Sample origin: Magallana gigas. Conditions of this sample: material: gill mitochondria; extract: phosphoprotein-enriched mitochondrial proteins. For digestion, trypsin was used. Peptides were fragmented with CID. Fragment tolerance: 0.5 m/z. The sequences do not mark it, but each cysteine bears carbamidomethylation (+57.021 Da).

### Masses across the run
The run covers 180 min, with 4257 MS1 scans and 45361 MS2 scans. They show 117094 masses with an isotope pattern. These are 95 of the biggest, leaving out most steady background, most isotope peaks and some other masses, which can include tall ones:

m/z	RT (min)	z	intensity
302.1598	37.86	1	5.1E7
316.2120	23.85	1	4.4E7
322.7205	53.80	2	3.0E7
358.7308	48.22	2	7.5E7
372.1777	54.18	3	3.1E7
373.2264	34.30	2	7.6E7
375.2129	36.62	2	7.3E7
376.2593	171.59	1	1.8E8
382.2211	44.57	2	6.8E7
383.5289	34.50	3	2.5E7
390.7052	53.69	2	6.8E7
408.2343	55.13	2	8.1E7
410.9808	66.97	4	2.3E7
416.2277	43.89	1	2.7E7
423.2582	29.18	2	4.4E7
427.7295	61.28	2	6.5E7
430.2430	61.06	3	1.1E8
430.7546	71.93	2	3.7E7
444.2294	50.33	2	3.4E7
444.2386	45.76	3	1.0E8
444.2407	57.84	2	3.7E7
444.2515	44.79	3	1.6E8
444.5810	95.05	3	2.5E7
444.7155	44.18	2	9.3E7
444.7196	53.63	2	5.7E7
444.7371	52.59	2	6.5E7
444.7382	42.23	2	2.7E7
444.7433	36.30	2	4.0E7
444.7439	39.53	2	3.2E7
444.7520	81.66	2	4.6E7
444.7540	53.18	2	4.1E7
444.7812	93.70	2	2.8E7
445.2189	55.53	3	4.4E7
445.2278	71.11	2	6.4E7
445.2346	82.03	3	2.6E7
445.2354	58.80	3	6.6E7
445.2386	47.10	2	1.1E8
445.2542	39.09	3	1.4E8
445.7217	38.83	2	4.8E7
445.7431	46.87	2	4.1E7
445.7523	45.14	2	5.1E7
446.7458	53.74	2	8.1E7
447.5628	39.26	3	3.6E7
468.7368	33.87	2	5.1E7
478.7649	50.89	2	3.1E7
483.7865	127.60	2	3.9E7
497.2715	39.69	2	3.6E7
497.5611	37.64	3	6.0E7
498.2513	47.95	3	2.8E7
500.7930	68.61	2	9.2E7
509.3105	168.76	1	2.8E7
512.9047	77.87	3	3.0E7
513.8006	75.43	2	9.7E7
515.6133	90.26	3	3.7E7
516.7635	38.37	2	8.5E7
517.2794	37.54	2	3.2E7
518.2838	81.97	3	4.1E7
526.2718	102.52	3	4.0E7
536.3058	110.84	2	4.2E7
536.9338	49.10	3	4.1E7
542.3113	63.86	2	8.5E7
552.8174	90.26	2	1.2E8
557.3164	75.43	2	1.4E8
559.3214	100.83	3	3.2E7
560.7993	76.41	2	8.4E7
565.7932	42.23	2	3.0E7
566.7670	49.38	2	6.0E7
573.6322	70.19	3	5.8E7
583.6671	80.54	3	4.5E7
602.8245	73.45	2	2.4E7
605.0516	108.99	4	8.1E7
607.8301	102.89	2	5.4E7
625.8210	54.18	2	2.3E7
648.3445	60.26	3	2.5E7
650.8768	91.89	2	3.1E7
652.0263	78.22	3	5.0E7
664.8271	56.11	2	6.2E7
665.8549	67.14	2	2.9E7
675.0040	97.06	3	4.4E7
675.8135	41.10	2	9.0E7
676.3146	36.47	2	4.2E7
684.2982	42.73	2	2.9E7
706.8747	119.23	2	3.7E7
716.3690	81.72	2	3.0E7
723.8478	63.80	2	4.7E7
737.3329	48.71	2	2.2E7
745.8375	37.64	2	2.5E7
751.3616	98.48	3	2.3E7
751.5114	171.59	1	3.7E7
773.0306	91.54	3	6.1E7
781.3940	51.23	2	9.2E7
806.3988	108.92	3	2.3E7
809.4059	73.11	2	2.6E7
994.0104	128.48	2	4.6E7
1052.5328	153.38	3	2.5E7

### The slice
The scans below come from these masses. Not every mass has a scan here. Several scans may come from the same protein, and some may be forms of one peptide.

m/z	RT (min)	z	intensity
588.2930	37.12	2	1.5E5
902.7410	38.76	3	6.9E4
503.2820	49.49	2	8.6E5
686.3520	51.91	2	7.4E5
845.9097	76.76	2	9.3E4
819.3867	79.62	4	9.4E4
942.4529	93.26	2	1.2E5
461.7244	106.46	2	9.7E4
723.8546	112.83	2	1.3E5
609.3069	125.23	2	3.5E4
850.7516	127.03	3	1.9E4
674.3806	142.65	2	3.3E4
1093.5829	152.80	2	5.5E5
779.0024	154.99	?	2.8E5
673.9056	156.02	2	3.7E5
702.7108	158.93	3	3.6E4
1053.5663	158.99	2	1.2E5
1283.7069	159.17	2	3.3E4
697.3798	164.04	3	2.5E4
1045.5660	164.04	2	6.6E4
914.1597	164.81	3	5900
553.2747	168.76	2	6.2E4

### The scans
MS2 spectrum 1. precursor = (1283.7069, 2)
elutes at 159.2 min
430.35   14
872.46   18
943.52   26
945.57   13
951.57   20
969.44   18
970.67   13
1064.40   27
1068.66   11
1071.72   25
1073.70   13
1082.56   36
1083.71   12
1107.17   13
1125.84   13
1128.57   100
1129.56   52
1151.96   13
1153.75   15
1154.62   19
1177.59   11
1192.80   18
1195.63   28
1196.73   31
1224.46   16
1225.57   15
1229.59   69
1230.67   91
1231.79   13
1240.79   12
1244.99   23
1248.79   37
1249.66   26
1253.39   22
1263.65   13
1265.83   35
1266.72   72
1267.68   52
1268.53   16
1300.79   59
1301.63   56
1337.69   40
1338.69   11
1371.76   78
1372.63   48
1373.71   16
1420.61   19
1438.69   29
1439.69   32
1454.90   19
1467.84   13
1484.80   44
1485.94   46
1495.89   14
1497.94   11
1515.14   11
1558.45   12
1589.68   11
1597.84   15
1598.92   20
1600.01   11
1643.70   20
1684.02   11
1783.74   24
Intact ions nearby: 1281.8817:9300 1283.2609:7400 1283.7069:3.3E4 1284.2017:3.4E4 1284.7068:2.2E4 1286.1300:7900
Labelled peaks: 430.35 is y4 | 872.46 is y8 | 943.52 is y9 | 951.57 is b9-H2O | 969.44 is b9 | 1071.72 is y10 | 1082.56 is b10 | 1083.71 is b10 M+1 | 1128.57 is y11 | 1129.56 is y11 M+1 | 1177.59 is b11-H2O | 1195.63 is b11 | 1229.59 is y12 | 1266.72 is b12 | 1267.68 is b12 M+1 | 1300.79 is y13 | 1301.63 is y13 M+1 | 1337.69 is b13 | 1338.69 is b13 M+1 | 1371.76 is y14 | 1372.63 is y14 M+1 | 1438.69 is b14 | 1439.69 is b14 M+1 | 1467.84 is y15-NH3 or a15 | 1484.80 is y15 | 1485.94 is y15 M+1 | 1495.89 is b15 | 1597.84 is y16
Best candidate: EQAILDLGELLAATGQAEELAGLIK - strong, 90%
Source protein: PCI domain-containing protein (A0A8W8MA47, Magallana gigas)

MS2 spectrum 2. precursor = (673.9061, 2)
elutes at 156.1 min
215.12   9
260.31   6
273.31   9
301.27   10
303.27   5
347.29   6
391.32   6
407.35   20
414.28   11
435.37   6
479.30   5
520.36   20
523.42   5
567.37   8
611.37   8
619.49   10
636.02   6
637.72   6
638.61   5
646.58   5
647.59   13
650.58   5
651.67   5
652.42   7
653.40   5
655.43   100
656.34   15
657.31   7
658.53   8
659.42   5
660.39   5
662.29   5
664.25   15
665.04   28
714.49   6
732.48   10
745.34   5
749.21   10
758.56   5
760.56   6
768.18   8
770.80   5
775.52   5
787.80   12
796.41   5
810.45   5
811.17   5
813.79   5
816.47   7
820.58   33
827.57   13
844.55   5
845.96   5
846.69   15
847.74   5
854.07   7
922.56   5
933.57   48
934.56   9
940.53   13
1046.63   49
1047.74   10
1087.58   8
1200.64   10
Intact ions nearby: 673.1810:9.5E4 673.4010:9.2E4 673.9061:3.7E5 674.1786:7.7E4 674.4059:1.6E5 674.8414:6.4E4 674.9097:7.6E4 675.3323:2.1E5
Labelled peaks: 260.31 is y2 | 273.31 is a4 | 301.27 is b4 | 407.35 is y3 | 414.28 is b5 | 520.36 is y4 | 619.49 is y5 | 665.04 is precursor-H2O++ | 714.49 is y6-H2O | 732.48 is y6 | 810.45 is b9-NH3 | 827.57 is b9 | 846.69 is y7 | 847.74 is y7 M+1 | 922.56 is b10-H2O | 933.57 is y8 | 934.56 is y8 M+1 | 940.53 is b10 | 1046.63 is y9 | 1047.74 is y9 M+1 | 1087.58 is b11 | 1200.64 is b12
Best candidate: SGGVLSNLVLFLK - very strong, 99%
Source protein: Dimethylargininase (A0A8W8LID0, Magallana gigas)

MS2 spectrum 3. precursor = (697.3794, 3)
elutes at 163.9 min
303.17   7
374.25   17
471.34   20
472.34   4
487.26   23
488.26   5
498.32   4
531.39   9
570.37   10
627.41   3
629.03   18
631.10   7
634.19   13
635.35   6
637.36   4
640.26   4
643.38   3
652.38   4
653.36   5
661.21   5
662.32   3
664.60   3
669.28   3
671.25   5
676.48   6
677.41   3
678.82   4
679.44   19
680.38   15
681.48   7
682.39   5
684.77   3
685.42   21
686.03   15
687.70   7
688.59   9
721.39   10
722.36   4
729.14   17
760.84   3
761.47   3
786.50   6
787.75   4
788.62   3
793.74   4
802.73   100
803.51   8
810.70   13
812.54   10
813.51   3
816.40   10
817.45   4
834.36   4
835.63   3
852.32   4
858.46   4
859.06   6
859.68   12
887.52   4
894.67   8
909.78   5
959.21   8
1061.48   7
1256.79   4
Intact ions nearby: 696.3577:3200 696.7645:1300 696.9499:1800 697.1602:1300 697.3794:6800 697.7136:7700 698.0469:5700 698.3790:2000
Labelled peaks: 303.17 is b2 | 374.25 is y3 | 471.34 is y4 | 472.34 is y4 M+1 | 487.26 is b4 | 488.26 is b4 M+1 | 570.37 is y5 | 629.03 is y11++ | 634.19 is b5 | 635.35 is b5 M+1 | 685.42 is y12++ | 721.39 is b6 | 722.36 is b6 M+1 | 729.14 is y13++ | 802.73 is y14++ | 810.70 is b14++ | 812.54 is y7 | 813.51 is y7 M+1 | 816.40 is b7-H2O | 817.45 is b7-H2O M+1 | 834.36 is b7 | 894.67 is y16++ | 959.21 is y17++ | 1256.79 is y11
Best candidate: [Acetyl]-MEAIFSIPFTVLEVPNLK - very strong, 99%
Source protein: Oligosaccharyltransferase complex subunit (CGI_10015493, K1QR92, Magallana gigas)

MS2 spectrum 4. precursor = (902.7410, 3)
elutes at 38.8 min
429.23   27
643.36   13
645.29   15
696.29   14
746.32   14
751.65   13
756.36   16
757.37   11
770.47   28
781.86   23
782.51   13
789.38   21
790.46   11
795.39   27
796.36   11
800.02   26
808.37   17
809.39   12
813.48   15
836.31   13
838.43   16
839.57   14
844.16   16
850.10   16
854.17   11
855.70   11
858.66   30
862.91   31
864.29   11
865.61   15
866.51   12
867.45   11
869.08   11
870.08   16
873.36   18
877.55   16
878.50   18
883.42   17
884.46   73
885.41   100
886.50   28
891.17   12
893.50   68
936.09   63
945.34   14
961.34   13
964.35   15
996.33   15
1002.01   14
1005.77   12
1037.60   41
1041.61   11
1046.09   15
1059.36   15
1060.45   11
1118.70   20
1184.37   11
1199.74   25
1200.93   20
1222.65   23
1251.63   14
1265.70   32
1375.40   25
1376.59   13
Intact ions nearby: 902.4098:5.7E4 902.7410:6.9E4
Labelled peaks: none made
Best candidate: unknown

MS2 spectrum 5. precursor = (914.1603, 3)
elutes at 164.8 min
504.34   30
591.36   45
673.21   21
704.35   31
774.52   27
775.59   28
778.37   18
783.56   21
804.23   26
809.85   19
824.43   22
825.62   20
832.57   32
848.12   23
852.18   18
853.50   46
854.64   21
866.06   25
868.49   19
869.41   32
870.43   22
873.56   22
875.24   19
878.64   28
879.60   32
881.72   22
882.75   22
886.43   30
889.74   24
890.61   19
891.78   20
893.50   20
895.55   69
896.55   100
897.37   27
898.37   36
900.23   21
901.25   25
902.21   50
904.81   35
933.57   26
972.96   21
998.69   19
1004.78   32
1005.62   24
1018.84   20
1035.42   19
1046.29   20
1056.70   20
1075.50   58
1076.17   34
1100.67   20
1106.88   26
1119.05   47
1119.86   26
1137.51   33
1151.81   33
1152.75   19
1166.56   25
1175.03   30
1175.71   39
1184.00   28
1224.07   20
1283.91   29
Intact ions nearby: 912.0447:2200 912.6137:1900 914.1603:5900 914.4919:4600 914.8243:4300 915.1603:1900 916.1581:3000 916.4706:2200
Labelled peaks: 504.34 is y4 | 591.36 is y5 | 704.35 is y6 | 783.56 is b14++ | 832.57 is y7 | 848.12 is b15++ | 895.55 is b16-H2O++ | 904.81 is b16++ | 933.57 is y8 | 1075.50 is b19++ | 1119.05 is b20++ | 1137.51 is b10 | 1175.71 is y10 | 1184.00 is b21++ | 1283.91 is b23++
Best candidate: YLDPLSTVTFLTTLEITQLSESLR - strong, 90%
Source protein: Uncharacterized protein (A0A8W8JJ82, Magallana gigas)

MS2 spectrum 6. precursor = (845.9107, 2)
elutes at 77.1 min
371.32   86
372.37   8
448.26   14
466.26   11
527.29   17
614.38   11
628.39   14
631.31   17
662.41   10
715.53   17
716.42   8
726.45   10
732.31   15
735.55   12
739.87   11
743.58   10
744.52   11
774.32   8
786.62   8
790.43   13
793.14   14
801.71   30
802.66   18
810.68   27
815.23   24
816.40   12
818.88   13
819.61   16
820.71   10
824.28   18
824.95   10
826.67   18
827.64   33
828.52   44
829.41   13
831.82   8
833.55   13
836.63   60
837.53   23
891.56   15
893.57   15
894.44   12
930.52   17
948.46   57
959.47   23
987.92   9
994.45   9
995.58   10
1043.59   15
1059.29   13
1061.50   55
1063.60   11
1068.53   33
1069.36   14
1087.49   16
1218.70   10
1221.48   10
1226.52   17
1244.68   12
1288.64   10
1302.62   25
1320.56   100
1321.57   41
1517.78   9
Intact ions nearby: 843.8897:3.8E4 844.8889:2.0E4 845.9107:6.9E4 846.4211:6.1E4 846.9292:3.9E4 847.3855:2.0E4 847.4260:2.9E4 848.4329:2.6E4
Labelled peaks: 371.32 is y3 | 372.37 is y3 M+1 | 527.29 is y5 | 628.39 is y6 | 715.53 is y7 | 716.42 is y7 M+1 | 732.31 is b6 | 739.87 is y13++ | 836.63 is precursor-H2O++ | 959.47 is y9 | 1087.49 is y10 | 1218.70 is y11 | 1221.48 is b11 | 1302.62 is b12-H2O | 1320.56 is b12 | 1321.57 is b12 M+1
Best candidate: IVEMMQDESTGVPVR - very strong, 99%
Source protein: Regulator of G-protein signaling 7 (A0A8W8I333, Magallana gigas)

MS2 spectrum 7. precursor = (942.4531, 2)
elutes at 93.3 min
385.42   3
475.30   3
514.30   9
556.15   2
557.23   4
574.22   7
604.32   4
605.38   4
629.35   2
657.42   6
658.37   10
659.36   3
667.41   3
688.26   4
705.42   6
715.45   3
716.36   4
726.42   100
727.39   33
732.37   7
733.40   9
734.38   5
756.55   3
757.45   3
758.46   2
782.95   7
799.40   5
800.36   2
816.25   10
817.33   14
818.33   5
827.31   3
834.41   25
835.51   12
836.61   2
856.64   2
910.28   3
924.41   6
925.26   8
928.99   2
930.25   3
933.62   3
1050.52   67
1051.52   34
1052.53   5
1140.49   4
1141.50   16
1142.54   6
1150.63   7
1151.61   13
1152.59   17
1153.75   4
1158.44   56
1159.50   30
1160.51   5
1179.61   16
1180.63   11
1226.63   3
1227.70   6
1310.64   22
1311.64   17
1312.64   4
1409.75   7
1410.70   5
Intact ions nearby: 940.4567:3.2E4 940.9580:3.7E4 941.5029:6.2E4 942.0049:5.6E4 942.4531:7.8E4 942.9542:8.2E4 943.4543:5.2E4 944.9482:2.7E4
Labelled peaks: 475.30 is b4 | 514.30 is y4 | 557.23 is b5-NH3 | 574.22 is b5 | 629.35 is y5 | 688.26 is b6-NH3 | 726.42 is y6 | 727.39 is y6 M+1 | 816.25 is b7-H2O | 817.33 is b7-NH3 | 818.33 is b7-NH3 M+1 | 834.41 is b7 | 835.51 is b7 M+1 | 933.62 is precursor-H2O++ | 1050.52 is y9 | 1051.52 is y9 M+1 | 1140.49 is b10-H2O | 1141.50 is b10-NH3 | 1142.54 is b10-NH3 M+1 | 1158.44 is b10 | 1159.50 is b10 M+1 | 1179.61 is y10 | 1180.63 is y10 M+1 | 1310.64 is y11 | 1311.64 is y11 M+1 | 1409.75 is y12 | 1410.70 is y12 M+1
Best candidate: TNQMVMEPNIPDEPLR - very strong, 99%
Source protein: non-specific serine/threonine protein kinase (CGI_10024624, K1REG5, Magallana gigas)

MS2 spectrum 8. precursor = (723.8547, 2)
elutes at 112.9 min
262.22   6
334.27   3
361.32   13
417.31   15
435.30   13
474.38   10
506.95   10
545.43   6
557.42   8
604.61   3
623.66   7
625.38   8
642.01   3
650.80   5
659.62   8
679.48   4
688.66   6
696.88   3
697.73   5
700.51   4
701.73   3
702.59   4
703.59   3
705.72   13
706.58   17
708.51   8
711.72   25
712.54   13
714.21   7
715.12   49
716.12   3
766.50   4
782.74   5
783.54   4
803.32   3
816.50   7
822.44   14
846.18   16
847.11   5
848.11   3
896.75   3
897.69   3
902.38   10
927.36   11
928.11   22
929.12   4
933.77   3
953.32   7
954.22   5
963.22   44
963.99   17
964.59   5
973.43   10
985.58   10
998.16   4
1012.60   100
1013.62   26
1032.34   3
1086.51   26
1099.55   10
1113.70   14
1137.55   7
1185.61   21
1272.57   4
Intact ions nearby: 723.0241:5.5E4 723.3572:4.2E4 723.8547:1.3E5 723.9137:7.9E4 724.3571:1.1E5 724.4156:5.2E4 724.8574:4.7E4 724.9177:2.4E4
Labelled peaks: 262.22 is y2 | 361.32 is y3 | 474.38 is y4 | 545.43 is y5 | 625.38 is b5 | 659.62 is y11++ | 708.51 is y6 | 715.12 is precursor-H2O++ | 822.44 is y7 | 902.38 is b7 | 973.43 is b8 | 985.58 is y8 | 1086.51 is b9 | 1099.55 is y9 | 1185.61 is b10 | 1272.57 is b11
Best candidate: [Acetyl]-SAFNYNYAIVSR - very strong, 99%
Source protein: Dimethylargininase (A0A8W8LID0, Magallana gigas)

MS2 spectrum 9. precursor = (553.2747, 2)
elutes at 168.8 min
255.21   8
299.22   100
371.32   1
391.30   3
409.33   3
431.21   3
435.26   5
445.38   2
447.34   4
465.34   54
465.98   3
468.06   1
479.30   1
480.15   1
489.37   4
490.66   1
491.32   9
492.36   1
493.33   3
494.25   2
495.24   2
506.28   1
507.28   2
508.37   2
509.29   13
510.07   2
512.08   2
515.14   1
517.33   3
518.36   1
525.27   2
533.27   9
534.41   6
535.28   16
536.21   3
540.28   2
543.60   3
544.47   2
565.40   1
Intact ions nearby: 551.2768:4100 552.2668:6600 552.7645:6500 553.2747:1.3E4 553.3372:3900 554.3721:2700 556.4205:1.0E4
Labelled peaks: none made
Best candidate: unidentified

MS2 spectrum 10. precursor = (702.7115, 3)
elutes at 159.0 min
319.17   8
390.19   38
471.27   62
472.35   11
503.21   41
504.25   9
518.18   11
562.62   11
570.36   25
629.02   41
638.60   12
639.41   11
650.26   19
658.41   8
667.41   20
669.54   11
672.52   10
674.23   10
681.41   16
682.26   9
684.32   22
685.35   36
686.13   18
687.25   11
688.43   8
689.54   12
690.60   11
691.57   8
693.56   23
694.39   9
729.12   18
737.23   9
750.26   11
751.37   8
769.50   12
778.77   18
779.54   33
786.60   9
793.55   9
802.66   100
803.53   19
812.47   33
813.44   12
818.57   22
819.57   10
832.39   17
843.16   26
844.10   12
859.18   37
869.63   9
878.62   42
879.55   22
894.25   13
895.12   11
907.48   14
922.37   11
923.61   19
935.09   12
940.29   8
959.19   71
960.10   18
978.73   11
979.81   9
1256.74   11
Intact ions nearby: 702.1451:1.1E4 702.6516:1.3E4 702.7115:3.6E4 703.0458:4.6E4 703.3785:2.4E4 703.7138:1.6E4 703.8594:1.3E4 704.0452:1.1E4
Relative to scan 3, this peptide measures about 16.00 Da heavier. Recurring here: scan 3's y5, y7, y11, y11++, y12++, y13++, y14++ and y17++. Shifted by that mass, divided by the ion's charge: scan 3's b2 to 319.17, b4 to 503.21, b5 to 650.26, b6 to 737.23, b14++ to 818.57.
Labelled peaks: 319.17 is b2 | 390.19 is b3 | 471.27 is y4 | 472.35 is y4 M+1 | 503.21 is b4 | 504.25 is b4 M+1 | 570.36 is y5 | 629.02 is y11++ | 650.26 is b5 | 681.41 is y6-H2O | 682.26 is y6-H2O M+1 | 685.35 is y12++ | 729.12 is y13++ | 737.23 is b6 | 802.66 is y14++ | 812.47 is y7 | 813.44 is y7 M+1 | 818.57 is b14++ | 832.39 is b7-H2O | 859.18 is y15++ | 959.19 is y17++ | 1256.74 is y11
Best candidate: [Acetyl]-M[Oxidation]EAIFSIPFTVLEVPNLK - very strong, 99%
Source protein: Oligosaccharyltransferase complex subunit (CGI_10015493, K1QR92, Magallana gigas)

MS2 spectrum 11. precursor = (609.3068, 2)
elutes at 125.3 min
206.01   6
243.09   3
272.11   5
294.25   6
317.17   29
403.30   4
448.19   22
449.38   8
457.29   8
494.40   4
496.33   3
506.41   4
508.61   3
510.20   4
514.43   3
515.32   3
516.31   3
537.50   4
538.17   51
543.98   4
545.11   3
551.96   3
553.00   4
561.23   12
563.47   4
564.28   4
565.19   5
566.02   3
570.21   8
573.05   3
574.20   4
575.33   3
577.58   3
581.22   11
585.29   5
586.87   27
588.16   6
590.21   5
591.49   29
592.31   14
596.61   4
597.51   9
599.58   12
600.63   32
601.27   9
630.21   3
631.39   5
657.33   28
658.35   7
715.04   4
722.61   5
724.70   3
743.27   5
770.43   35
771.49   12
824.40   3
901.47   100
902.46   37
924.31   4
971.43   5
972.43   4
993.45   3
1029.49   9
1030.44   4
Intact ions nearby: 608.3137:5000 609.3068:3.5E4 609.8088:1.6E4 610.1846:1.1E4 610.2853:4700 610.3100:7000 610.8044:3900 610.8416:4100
Labelled peaks: none made
Best candidate: none found

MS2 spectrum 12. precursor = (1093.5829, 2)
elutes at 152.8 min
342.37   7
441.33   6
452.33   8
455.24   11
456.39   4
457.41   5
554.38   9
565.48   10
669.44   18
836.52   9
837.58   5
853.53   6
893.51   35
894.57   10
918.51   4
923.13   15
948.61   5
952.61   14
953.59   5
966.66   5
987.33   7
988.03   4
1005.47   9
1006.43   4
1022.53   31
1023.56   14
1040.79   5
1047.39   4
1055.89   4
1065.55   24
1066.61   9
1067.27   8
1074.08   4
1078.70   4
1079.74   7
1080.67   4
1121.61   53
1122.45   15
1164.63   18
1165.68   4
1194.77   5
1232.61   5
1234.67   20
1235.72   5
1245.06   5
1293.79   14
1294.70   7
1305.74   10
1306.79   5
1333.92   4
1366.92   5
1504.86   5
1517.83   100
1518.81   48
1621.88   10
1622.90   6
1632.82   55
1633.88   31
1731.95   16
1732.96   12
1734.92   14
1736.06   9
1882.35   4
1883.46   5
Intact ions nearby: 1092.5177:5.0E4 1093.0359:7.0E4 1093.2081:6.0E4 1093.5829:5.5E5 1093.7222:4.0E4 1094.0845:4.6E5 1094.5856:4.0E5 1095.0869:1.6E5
Labelled peaks: 342.37 is b3 | 452.33 is y4 | 455.24 is b4 | 456.39 is b4 M+1 | 554.38 is b5 | 565.48 is y5 | 669.44 is b6 | 836.52 is y8 | 837.58 is y8 M+1 | 853.53 is a8 | 893.51 is y9 | 894.57 is y9 M+1 | 923.13 is y18++ | 952.61 is b9 | 953.59 is b9 M+1 | 1005.47 is y10-NH3 | 1006.43 is y10-NH3 M+1 | 1022.53 is y10 | 1023.56 is y10 M+1 | 1065.55 is b10 | 1066.61 is b10 M+1 | 1121.61 is y11 | 1122.45 is y11 M+1 | 1164.63 is b11 | 1165.68 is b11 M+1 | 1234.67 is y12 | 1235.72 is y12 M+1 | 1293.79 is b12 | 1294.70 is b12 M+1 | 1305.74 is y13 | 1306.79 is y13 M+1 | 1504.86 is b15-H2O | 1517.83 is y15 | 1518.81 is y15 M+1 | 1621.88 is b16 | 1622.90 is b16 M+1 | 1632.82 is y16 | 1633.88 is y16 M+1 | 1731.95 is y17 | 1732.96 is y17 M+1 | 1734.92 is b17 | 1736.06 is b17 M+1
Best candidate: IVEIVDPDAIVEGGDVLFTGK - very strong, 99%
Source protein: Dimethylargininase (A0A8W8LID0, Magallana gigas)

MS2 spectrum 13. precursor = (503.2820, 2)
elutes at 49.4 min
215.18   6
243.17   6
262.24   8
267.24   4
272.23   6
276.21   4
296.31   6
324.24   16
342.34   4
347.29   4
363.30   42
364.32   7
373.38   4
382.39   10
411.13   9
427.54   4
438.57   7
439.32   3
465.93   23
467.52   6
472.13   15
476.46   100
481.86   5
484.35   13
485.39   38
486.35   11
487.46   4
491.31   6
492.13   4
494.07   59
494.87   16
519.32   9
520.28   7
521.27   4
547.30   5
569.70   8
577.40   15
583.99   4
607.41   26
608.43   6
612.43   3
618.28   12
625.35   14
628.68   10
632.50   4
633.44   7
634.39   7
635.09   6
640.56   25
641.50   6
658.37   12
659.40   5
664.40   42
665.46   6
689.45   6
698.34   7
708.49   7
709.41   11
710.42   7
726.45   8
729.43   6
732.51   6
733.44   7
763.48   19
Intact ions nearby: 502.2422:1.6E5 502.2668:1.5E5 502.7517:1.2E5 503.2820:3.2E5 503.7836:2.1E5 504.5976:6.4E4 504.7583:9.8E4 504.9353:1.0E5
Labelled peaks: 215.18 is a2 | 243.17 is b2 | 262.24 is y2 | 324.24 is b3-H2O | 342.34 is b3 | 363.30 is y3 | 364.32 is y3 M+1 | 382.39 is y7++ | 476.46 is y4 | 494.07 is precursor-H2O++ | 577.40 is y5 | 625.35 is b6-H2O | 664.40 is y6 | 665.46 is y6 M+1 | 726.45 is b7-H2O | 763.48 is y7
Best candidate: EIVSTITSR - very strong, 98%
Source protein: Dimethylargininase (A0A8W8LID0, Magallana gigas)

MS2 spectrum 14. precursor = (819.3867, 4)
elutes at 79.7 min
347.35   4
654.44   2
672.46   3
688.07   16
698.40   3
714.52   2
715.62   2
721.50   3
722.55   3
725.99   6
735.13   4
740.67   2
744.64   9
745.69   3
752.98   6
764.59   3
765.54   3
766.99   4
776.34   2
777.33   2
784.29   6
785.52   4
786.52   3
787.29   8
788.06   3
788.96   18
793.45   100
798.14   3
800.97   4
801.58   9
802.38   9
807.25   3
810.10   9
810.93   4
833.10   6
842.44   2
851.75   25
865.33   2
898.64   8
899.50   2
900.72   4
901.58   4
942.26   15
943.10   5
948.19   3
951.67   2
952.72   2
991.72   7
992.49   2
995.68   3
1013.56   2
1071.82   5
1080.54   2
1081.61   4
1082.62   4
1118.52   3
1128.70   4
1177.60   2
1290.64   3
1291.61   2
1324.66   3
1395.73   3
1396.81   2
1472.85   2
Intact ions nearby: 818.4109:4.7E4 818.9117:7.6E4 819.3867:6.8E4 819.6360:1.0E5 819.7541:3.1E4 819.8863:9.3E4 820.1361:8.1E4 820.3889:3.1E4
Labelled peaks: none made
Best candidate: no confident match

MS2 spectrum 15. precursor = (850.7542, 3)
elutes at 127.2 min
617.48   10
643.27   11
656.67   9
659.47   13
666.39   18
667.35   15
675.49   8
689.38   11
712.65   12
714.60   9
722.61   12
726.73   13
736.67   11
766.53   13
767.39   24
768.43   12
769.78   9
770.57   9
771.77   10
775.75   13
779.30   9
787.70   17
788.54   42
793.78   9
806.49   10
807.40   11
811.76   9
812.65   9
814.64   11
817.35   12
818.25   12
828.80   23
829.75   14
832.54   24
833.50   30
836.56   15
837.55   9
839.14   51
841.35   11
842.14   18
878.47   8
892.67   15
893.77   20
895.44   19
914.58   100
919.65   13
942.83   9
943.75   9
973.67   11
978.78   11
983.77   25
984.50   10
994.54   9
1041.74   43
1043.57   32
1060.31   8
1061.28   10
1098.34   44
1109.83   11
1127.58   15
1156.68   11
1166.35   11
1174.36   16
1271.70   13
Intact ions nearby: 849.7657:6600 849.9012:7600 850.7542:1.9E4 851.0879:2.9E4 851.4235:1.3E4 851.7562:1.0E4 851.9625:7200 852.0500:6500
Labelled peaks: 689.38 is y6 | 712.65 is b13++ or y13-H2O++ | 836.56 is y7 | 837.55 is y7 M+1 | 983.77 is y8 | 1127.58 is y10 | 1174.36 is b21++
Best candidate: NKPDSNQLLVENAGSFFEEVQGK - strong, 90%
Source protein: non-specific serine/threonine protein kinase (CGI_10024624, K1REG5, Magallana gigas)

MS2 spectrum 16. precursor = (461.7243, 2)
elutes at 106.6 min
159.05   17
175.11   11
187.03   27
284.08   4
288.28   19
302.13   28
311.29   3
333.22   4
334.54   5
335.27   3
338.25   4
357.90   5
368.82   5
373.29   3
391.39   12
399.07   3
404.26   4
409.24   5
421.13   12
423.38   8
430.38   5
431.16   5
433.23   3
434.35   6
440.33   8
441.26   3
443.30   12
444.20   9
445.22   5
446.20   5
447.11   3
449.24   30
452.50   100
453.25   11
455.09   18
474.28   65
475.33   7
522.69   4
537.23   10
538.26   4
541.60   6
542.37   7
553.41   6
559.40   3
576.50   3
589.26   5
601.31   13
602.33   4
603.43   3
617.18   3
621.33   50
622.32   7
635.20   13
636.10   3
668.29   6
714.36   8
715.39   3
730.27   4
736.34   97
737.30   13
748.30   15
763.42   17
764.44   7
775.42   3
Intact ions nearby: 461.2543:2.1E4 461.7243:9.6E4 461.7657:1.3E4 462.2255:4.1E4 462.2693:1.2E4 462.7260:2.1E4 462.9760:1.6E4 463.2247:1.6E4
Labelled peaks: 175.11 is y1 | 187.03 is b2 | 284.08 is b3-H2O | 288.28 is y2 | 302.13 is b3 | 421.13 is a4 | 449.24 is b4 | 452.50 is precursor-H2O++ | 474.28 is y3 | 475.33 is y3 M+1 | 617.18 is b5-H2O | 621.33 is y4 | 622.32 is y4 M+1 | 635.20 is b5 | 636.10 is b5 M+1 | 730.27 is b6-H2O | 736.34 is y5 | 737.30 is y5 M+1 | 748.30 is b6
Best candidate: DADFWLR - very strong, 99%
Source protein: Phosphatidylinositol 4-kinase type 2 (CGI_10009014, K1PPV5, Magallana gigas)

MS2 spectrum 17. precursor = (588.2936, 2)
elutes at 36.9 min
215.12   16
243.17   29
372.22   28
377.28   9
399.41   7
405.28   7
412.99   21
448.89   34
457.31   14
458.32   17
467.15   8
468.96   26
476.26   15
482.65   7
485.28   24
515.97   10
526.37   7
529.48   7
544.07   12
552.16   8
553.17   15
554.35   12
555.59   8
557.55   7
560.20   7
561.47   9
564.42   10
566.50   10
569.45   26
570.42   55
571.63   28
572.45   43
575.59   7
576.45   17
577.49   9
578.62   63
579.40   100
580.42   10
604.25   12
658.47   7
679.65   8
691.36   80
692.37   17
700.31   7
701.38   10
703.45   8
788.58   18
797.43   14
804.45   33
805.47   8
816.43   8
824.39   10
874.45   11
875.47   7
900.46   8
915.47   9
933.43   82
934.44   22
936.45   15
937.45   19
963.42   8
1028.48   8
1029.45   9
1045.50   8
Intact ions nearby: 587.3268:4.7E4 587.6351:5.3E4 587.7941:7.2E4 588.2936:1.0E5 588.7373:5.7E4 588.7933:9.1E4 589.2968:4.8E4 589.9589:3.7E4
Labelled peaks: 215.12 is a2 | 243.17 is b2 | 372.22 is b3 | 405.28 is y3 | 457.31 is a4 | 458.32 is y4-H2O or y8-H2O++ | 476.26 is y4 | 485.28 is b4 | 572.45 is b5 | 579.40 is precursor-H2O++ | 604.25 is y5 | 691.36 is y6 | 692.37 is y6 M+1 | 700.31 is b6 | 804.45 is y7 | 805.47 is y7 M+1 | 900.46 is b8 | 915.47 is y8-H2O | 933.43 is y8 | 934.44 is y8 M+1 | 1029.45 is b9 | 1045.50 is y9-NH3
Best candidate: LEEISQAEEK - very strong, 99%
Source protein: DUF4200 domain-containing protein (A0A8W8M2F3, Magallana gigas)

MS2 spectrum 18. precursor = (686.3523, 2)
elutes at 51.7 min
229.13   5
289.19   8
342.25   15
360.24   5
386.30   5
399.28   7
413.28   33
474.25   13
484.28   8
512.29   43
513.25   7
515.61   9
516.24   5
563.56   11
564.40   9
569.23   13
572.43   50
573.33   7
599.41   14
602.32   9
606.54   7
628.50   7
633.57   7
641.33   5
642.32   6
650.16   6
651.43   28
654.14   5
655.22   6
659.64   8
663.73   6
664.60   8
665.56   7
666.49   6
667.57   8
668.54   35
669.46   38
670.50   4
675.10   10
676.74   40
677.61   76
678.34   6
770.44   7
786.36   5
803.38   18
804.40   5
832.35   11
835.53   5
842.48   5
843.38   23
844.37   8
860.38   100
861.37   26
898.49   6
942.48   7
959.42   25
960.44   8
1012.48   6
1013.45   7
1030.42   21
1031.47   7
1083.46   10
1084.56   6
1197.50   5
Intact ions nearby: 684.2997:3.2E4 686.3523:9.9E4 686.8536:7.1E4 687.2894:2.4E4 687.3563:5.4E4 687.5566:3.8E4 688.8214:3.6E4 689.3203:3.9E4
Labelled peaks: 229.13 is b2 | 289.19 is y2 | 342.25 is b3 | 360.24 is y3 | 413.28 is b4 | 474.25 is y4 | 484.28 is a5 | 512.29 is b5 | 513.25 is b5 M+1 | 515.61 is y10++ | 569.23 is b6 | 572.43 is y11++ | 602.32 is y5 | 677.61 is precursor-H2O++ | 770.44 is b8 | 786.36 is y7-NH3 | 803.38 is y7 | 804.40 is y7 M+1 | 842.48 is y8-H2O | 843.38 is y8-NH3 | 844.37 is y8-NH3 M+1 | 860.38 is y8 | 861.37 is y8 M+1 | 898.49 is b9 | 942.48 is y9-NH3 | 959.42 is y9 | 960.44 is y9 M+1 | 1013.45 is y10-NH3 | 1030.42 is y10 | 1031.47 is y10 M+1 | 1083.46 is b11 | 1084.56 is b11 M+1 | 1197.50 is b12
Best candidate: DIIAVGNSQNANR - very strong, 99%
Source protein: Dimethylargininase (A0A8W8LID0, Magallana gigas)

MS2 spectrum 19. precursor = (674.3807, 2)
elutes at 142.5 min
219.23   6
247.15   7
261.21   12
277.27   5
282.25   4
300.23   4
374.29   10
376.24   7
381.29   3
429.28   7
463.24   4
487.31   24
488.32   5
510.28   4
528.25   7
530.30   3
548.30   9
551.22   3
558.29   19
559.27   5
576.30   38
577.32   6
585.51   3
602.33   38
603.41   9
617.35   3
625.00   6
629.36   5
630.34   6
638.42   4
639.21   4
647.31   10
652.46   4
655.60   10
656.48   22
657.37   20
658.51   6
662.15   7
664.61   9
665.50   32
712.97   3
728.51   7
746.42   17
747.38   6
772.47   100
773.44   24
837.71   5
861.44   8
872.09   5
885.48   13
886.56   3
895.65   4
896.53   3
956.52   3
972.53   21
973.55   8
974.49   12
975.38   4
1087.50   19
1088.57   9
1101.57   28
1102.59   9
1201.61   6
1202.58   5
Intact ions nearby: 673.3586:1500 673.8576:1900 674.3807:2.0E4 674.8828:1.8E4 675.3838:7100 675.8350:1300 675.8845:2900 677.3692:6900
Labelled peaks: 219.23 is a2 | 247.15 is b2 | 261.21 is y2 | 374.29 is y3 | 376.24 is b3 | 463.24 is b4 | 487.31 is y4 | 488.32 is y4 M+1 | 548.30 is a5 | 558.29 is b5-H2O | 576.30 is b5 | 577.32 is b5 M+1 | 602.33 is y5 | 603.41 is y5 M+1 | 625.00 is y11++ | 665.50 is precursor-H2O++ | 728.51 is b7-H2O | 746.42 is b7 | 747.38 is b7 M+1 | 772.47 is y7 | 773.44 is y7 M+1 | 861.44 is b8 | 885.48 is y8 | 886.56 is y8 M+1 | 956.52 is b9-H2O | 972.53 is y9 | 973.55 is y9 M+1 | 974.49 is b9 | 975.38 is b9 M+1 | 1087.50 is b10 | 1088.57 is b10 M+1 | 1101.57 is y10 | 1102.59 is y10 M+1 | 1201.61 is b11 | 1202.58 is b11 M+1
Best candidate: VFESLVADLINK - very strong, 98%
Source protein: Vacuolar protein sorting-associated protein 13A (A0A8W8NSQ7, Magallana gigas)

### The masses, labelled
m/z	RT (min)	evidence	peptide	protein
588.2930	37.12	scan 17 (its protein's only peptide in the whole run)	LEEISQAEEK	DUF4200 domain-containing protein (A0A8W8M2F3) (rests on one peptide)
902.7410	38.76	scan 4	not assigned	-
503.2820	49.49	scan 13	EIVSTITSR	Dimethylargininase (A0A8W8LID0)
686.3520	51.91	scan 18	DIIAVGNSQNANR	Dimethylargininase (A0A8W8LID0)
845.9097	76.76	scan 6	IVEMMQDESTGVPVR	Regulator of G-protein signaling 7 (A0A8W8I333)
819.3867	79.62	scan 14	not assigned	-
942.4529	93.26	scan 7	TNQMVMEPNIPDEPLR	non-specific serine/threonine protein kinase (K1REG5)
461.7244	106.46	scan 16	DADFWLR	Phosphatidylinositol 4-kinase type 2 (K1PPV5)
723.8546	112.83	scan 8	[Acetyl]-SAFNYNYAIVSR	Dimethylargininase (A0A8W8LID0)
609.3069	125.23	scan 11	not assigned	-
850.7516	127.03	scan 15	NKPDSNQLLVENAGSFFEEVQGK	non-specific serine/threonine protein kinase (K1REG5)
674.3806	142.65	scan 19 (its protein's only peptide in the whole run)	VFESLVADLINK	Vacuolar protein sorting-associated protein 13A (A0A8W8NSQ7) (rests on one peptide)
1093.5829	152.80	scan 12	IVEIVDPDAIVEGGDVLFTGK	Dimethylargininase (A0A8W8LID0)
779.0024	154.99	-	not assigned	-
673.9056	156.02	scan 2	SGGVLSNLVLFLK	Dimethylargininase (A0A8W8LID0)
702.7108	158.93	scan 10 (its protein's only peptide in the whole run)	[Acetyl]-M[Oxidation]EAIFSIPFTVLEVPNLK	Oligosaccharyltransferase complex subunit (K1QR92) (rests on one peptide)
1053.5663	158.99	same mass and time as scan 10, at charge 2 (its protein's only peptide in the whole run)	[Acetyl]-M[Oxidation]EAIFSIPFTVLEVPNLK	Oligosaccharyltransferase complex subunit (K1QR92) (rests on one peptide)
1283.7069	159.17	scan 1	EQAILDLGELLAATGQAEELAGLIK	PCI domain-containing protein (A0A8W8MA47)
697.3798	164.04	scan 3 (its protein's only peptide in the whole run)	[Acetyl]-MEAIFSIPFTVLEVPNLK	Oligosaccharyltransferase complex subunit (K1QR92) (rests on one peptide)
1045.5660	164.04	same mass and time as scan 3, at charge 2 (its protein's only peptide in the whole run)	[Acetyl]-MEAIFSIPFTVLEVPNLK	Oligosaccharyltransferase complex subunit (K1QR92) (rests on one peptide)
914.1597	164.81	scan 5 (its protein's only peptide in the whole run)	YLDPLSTVTFLTTLEITQLSESLR	Uncharacterized protein (A0A8W8JJ82) (rests on one peptide)
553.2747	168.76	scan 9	not assigned	-

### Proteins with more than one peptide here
- Scans 2, 8, 12, 13 and 18: 5 peptides of Dimethylargininase (A0A8W8LID0, Magallana gigas). These scans cover residues 2-13, 112-132, 182-194, 262-274 and 281-289 of its 300 residues.
- Scans 7 and 15: 2 peptides of non-specific serine/threonine protein kinase (CGI_10024624, K1REG5, Magallana gigas). These scans cover residues 1354-1376 and 2202-2217 of its 3034 residues.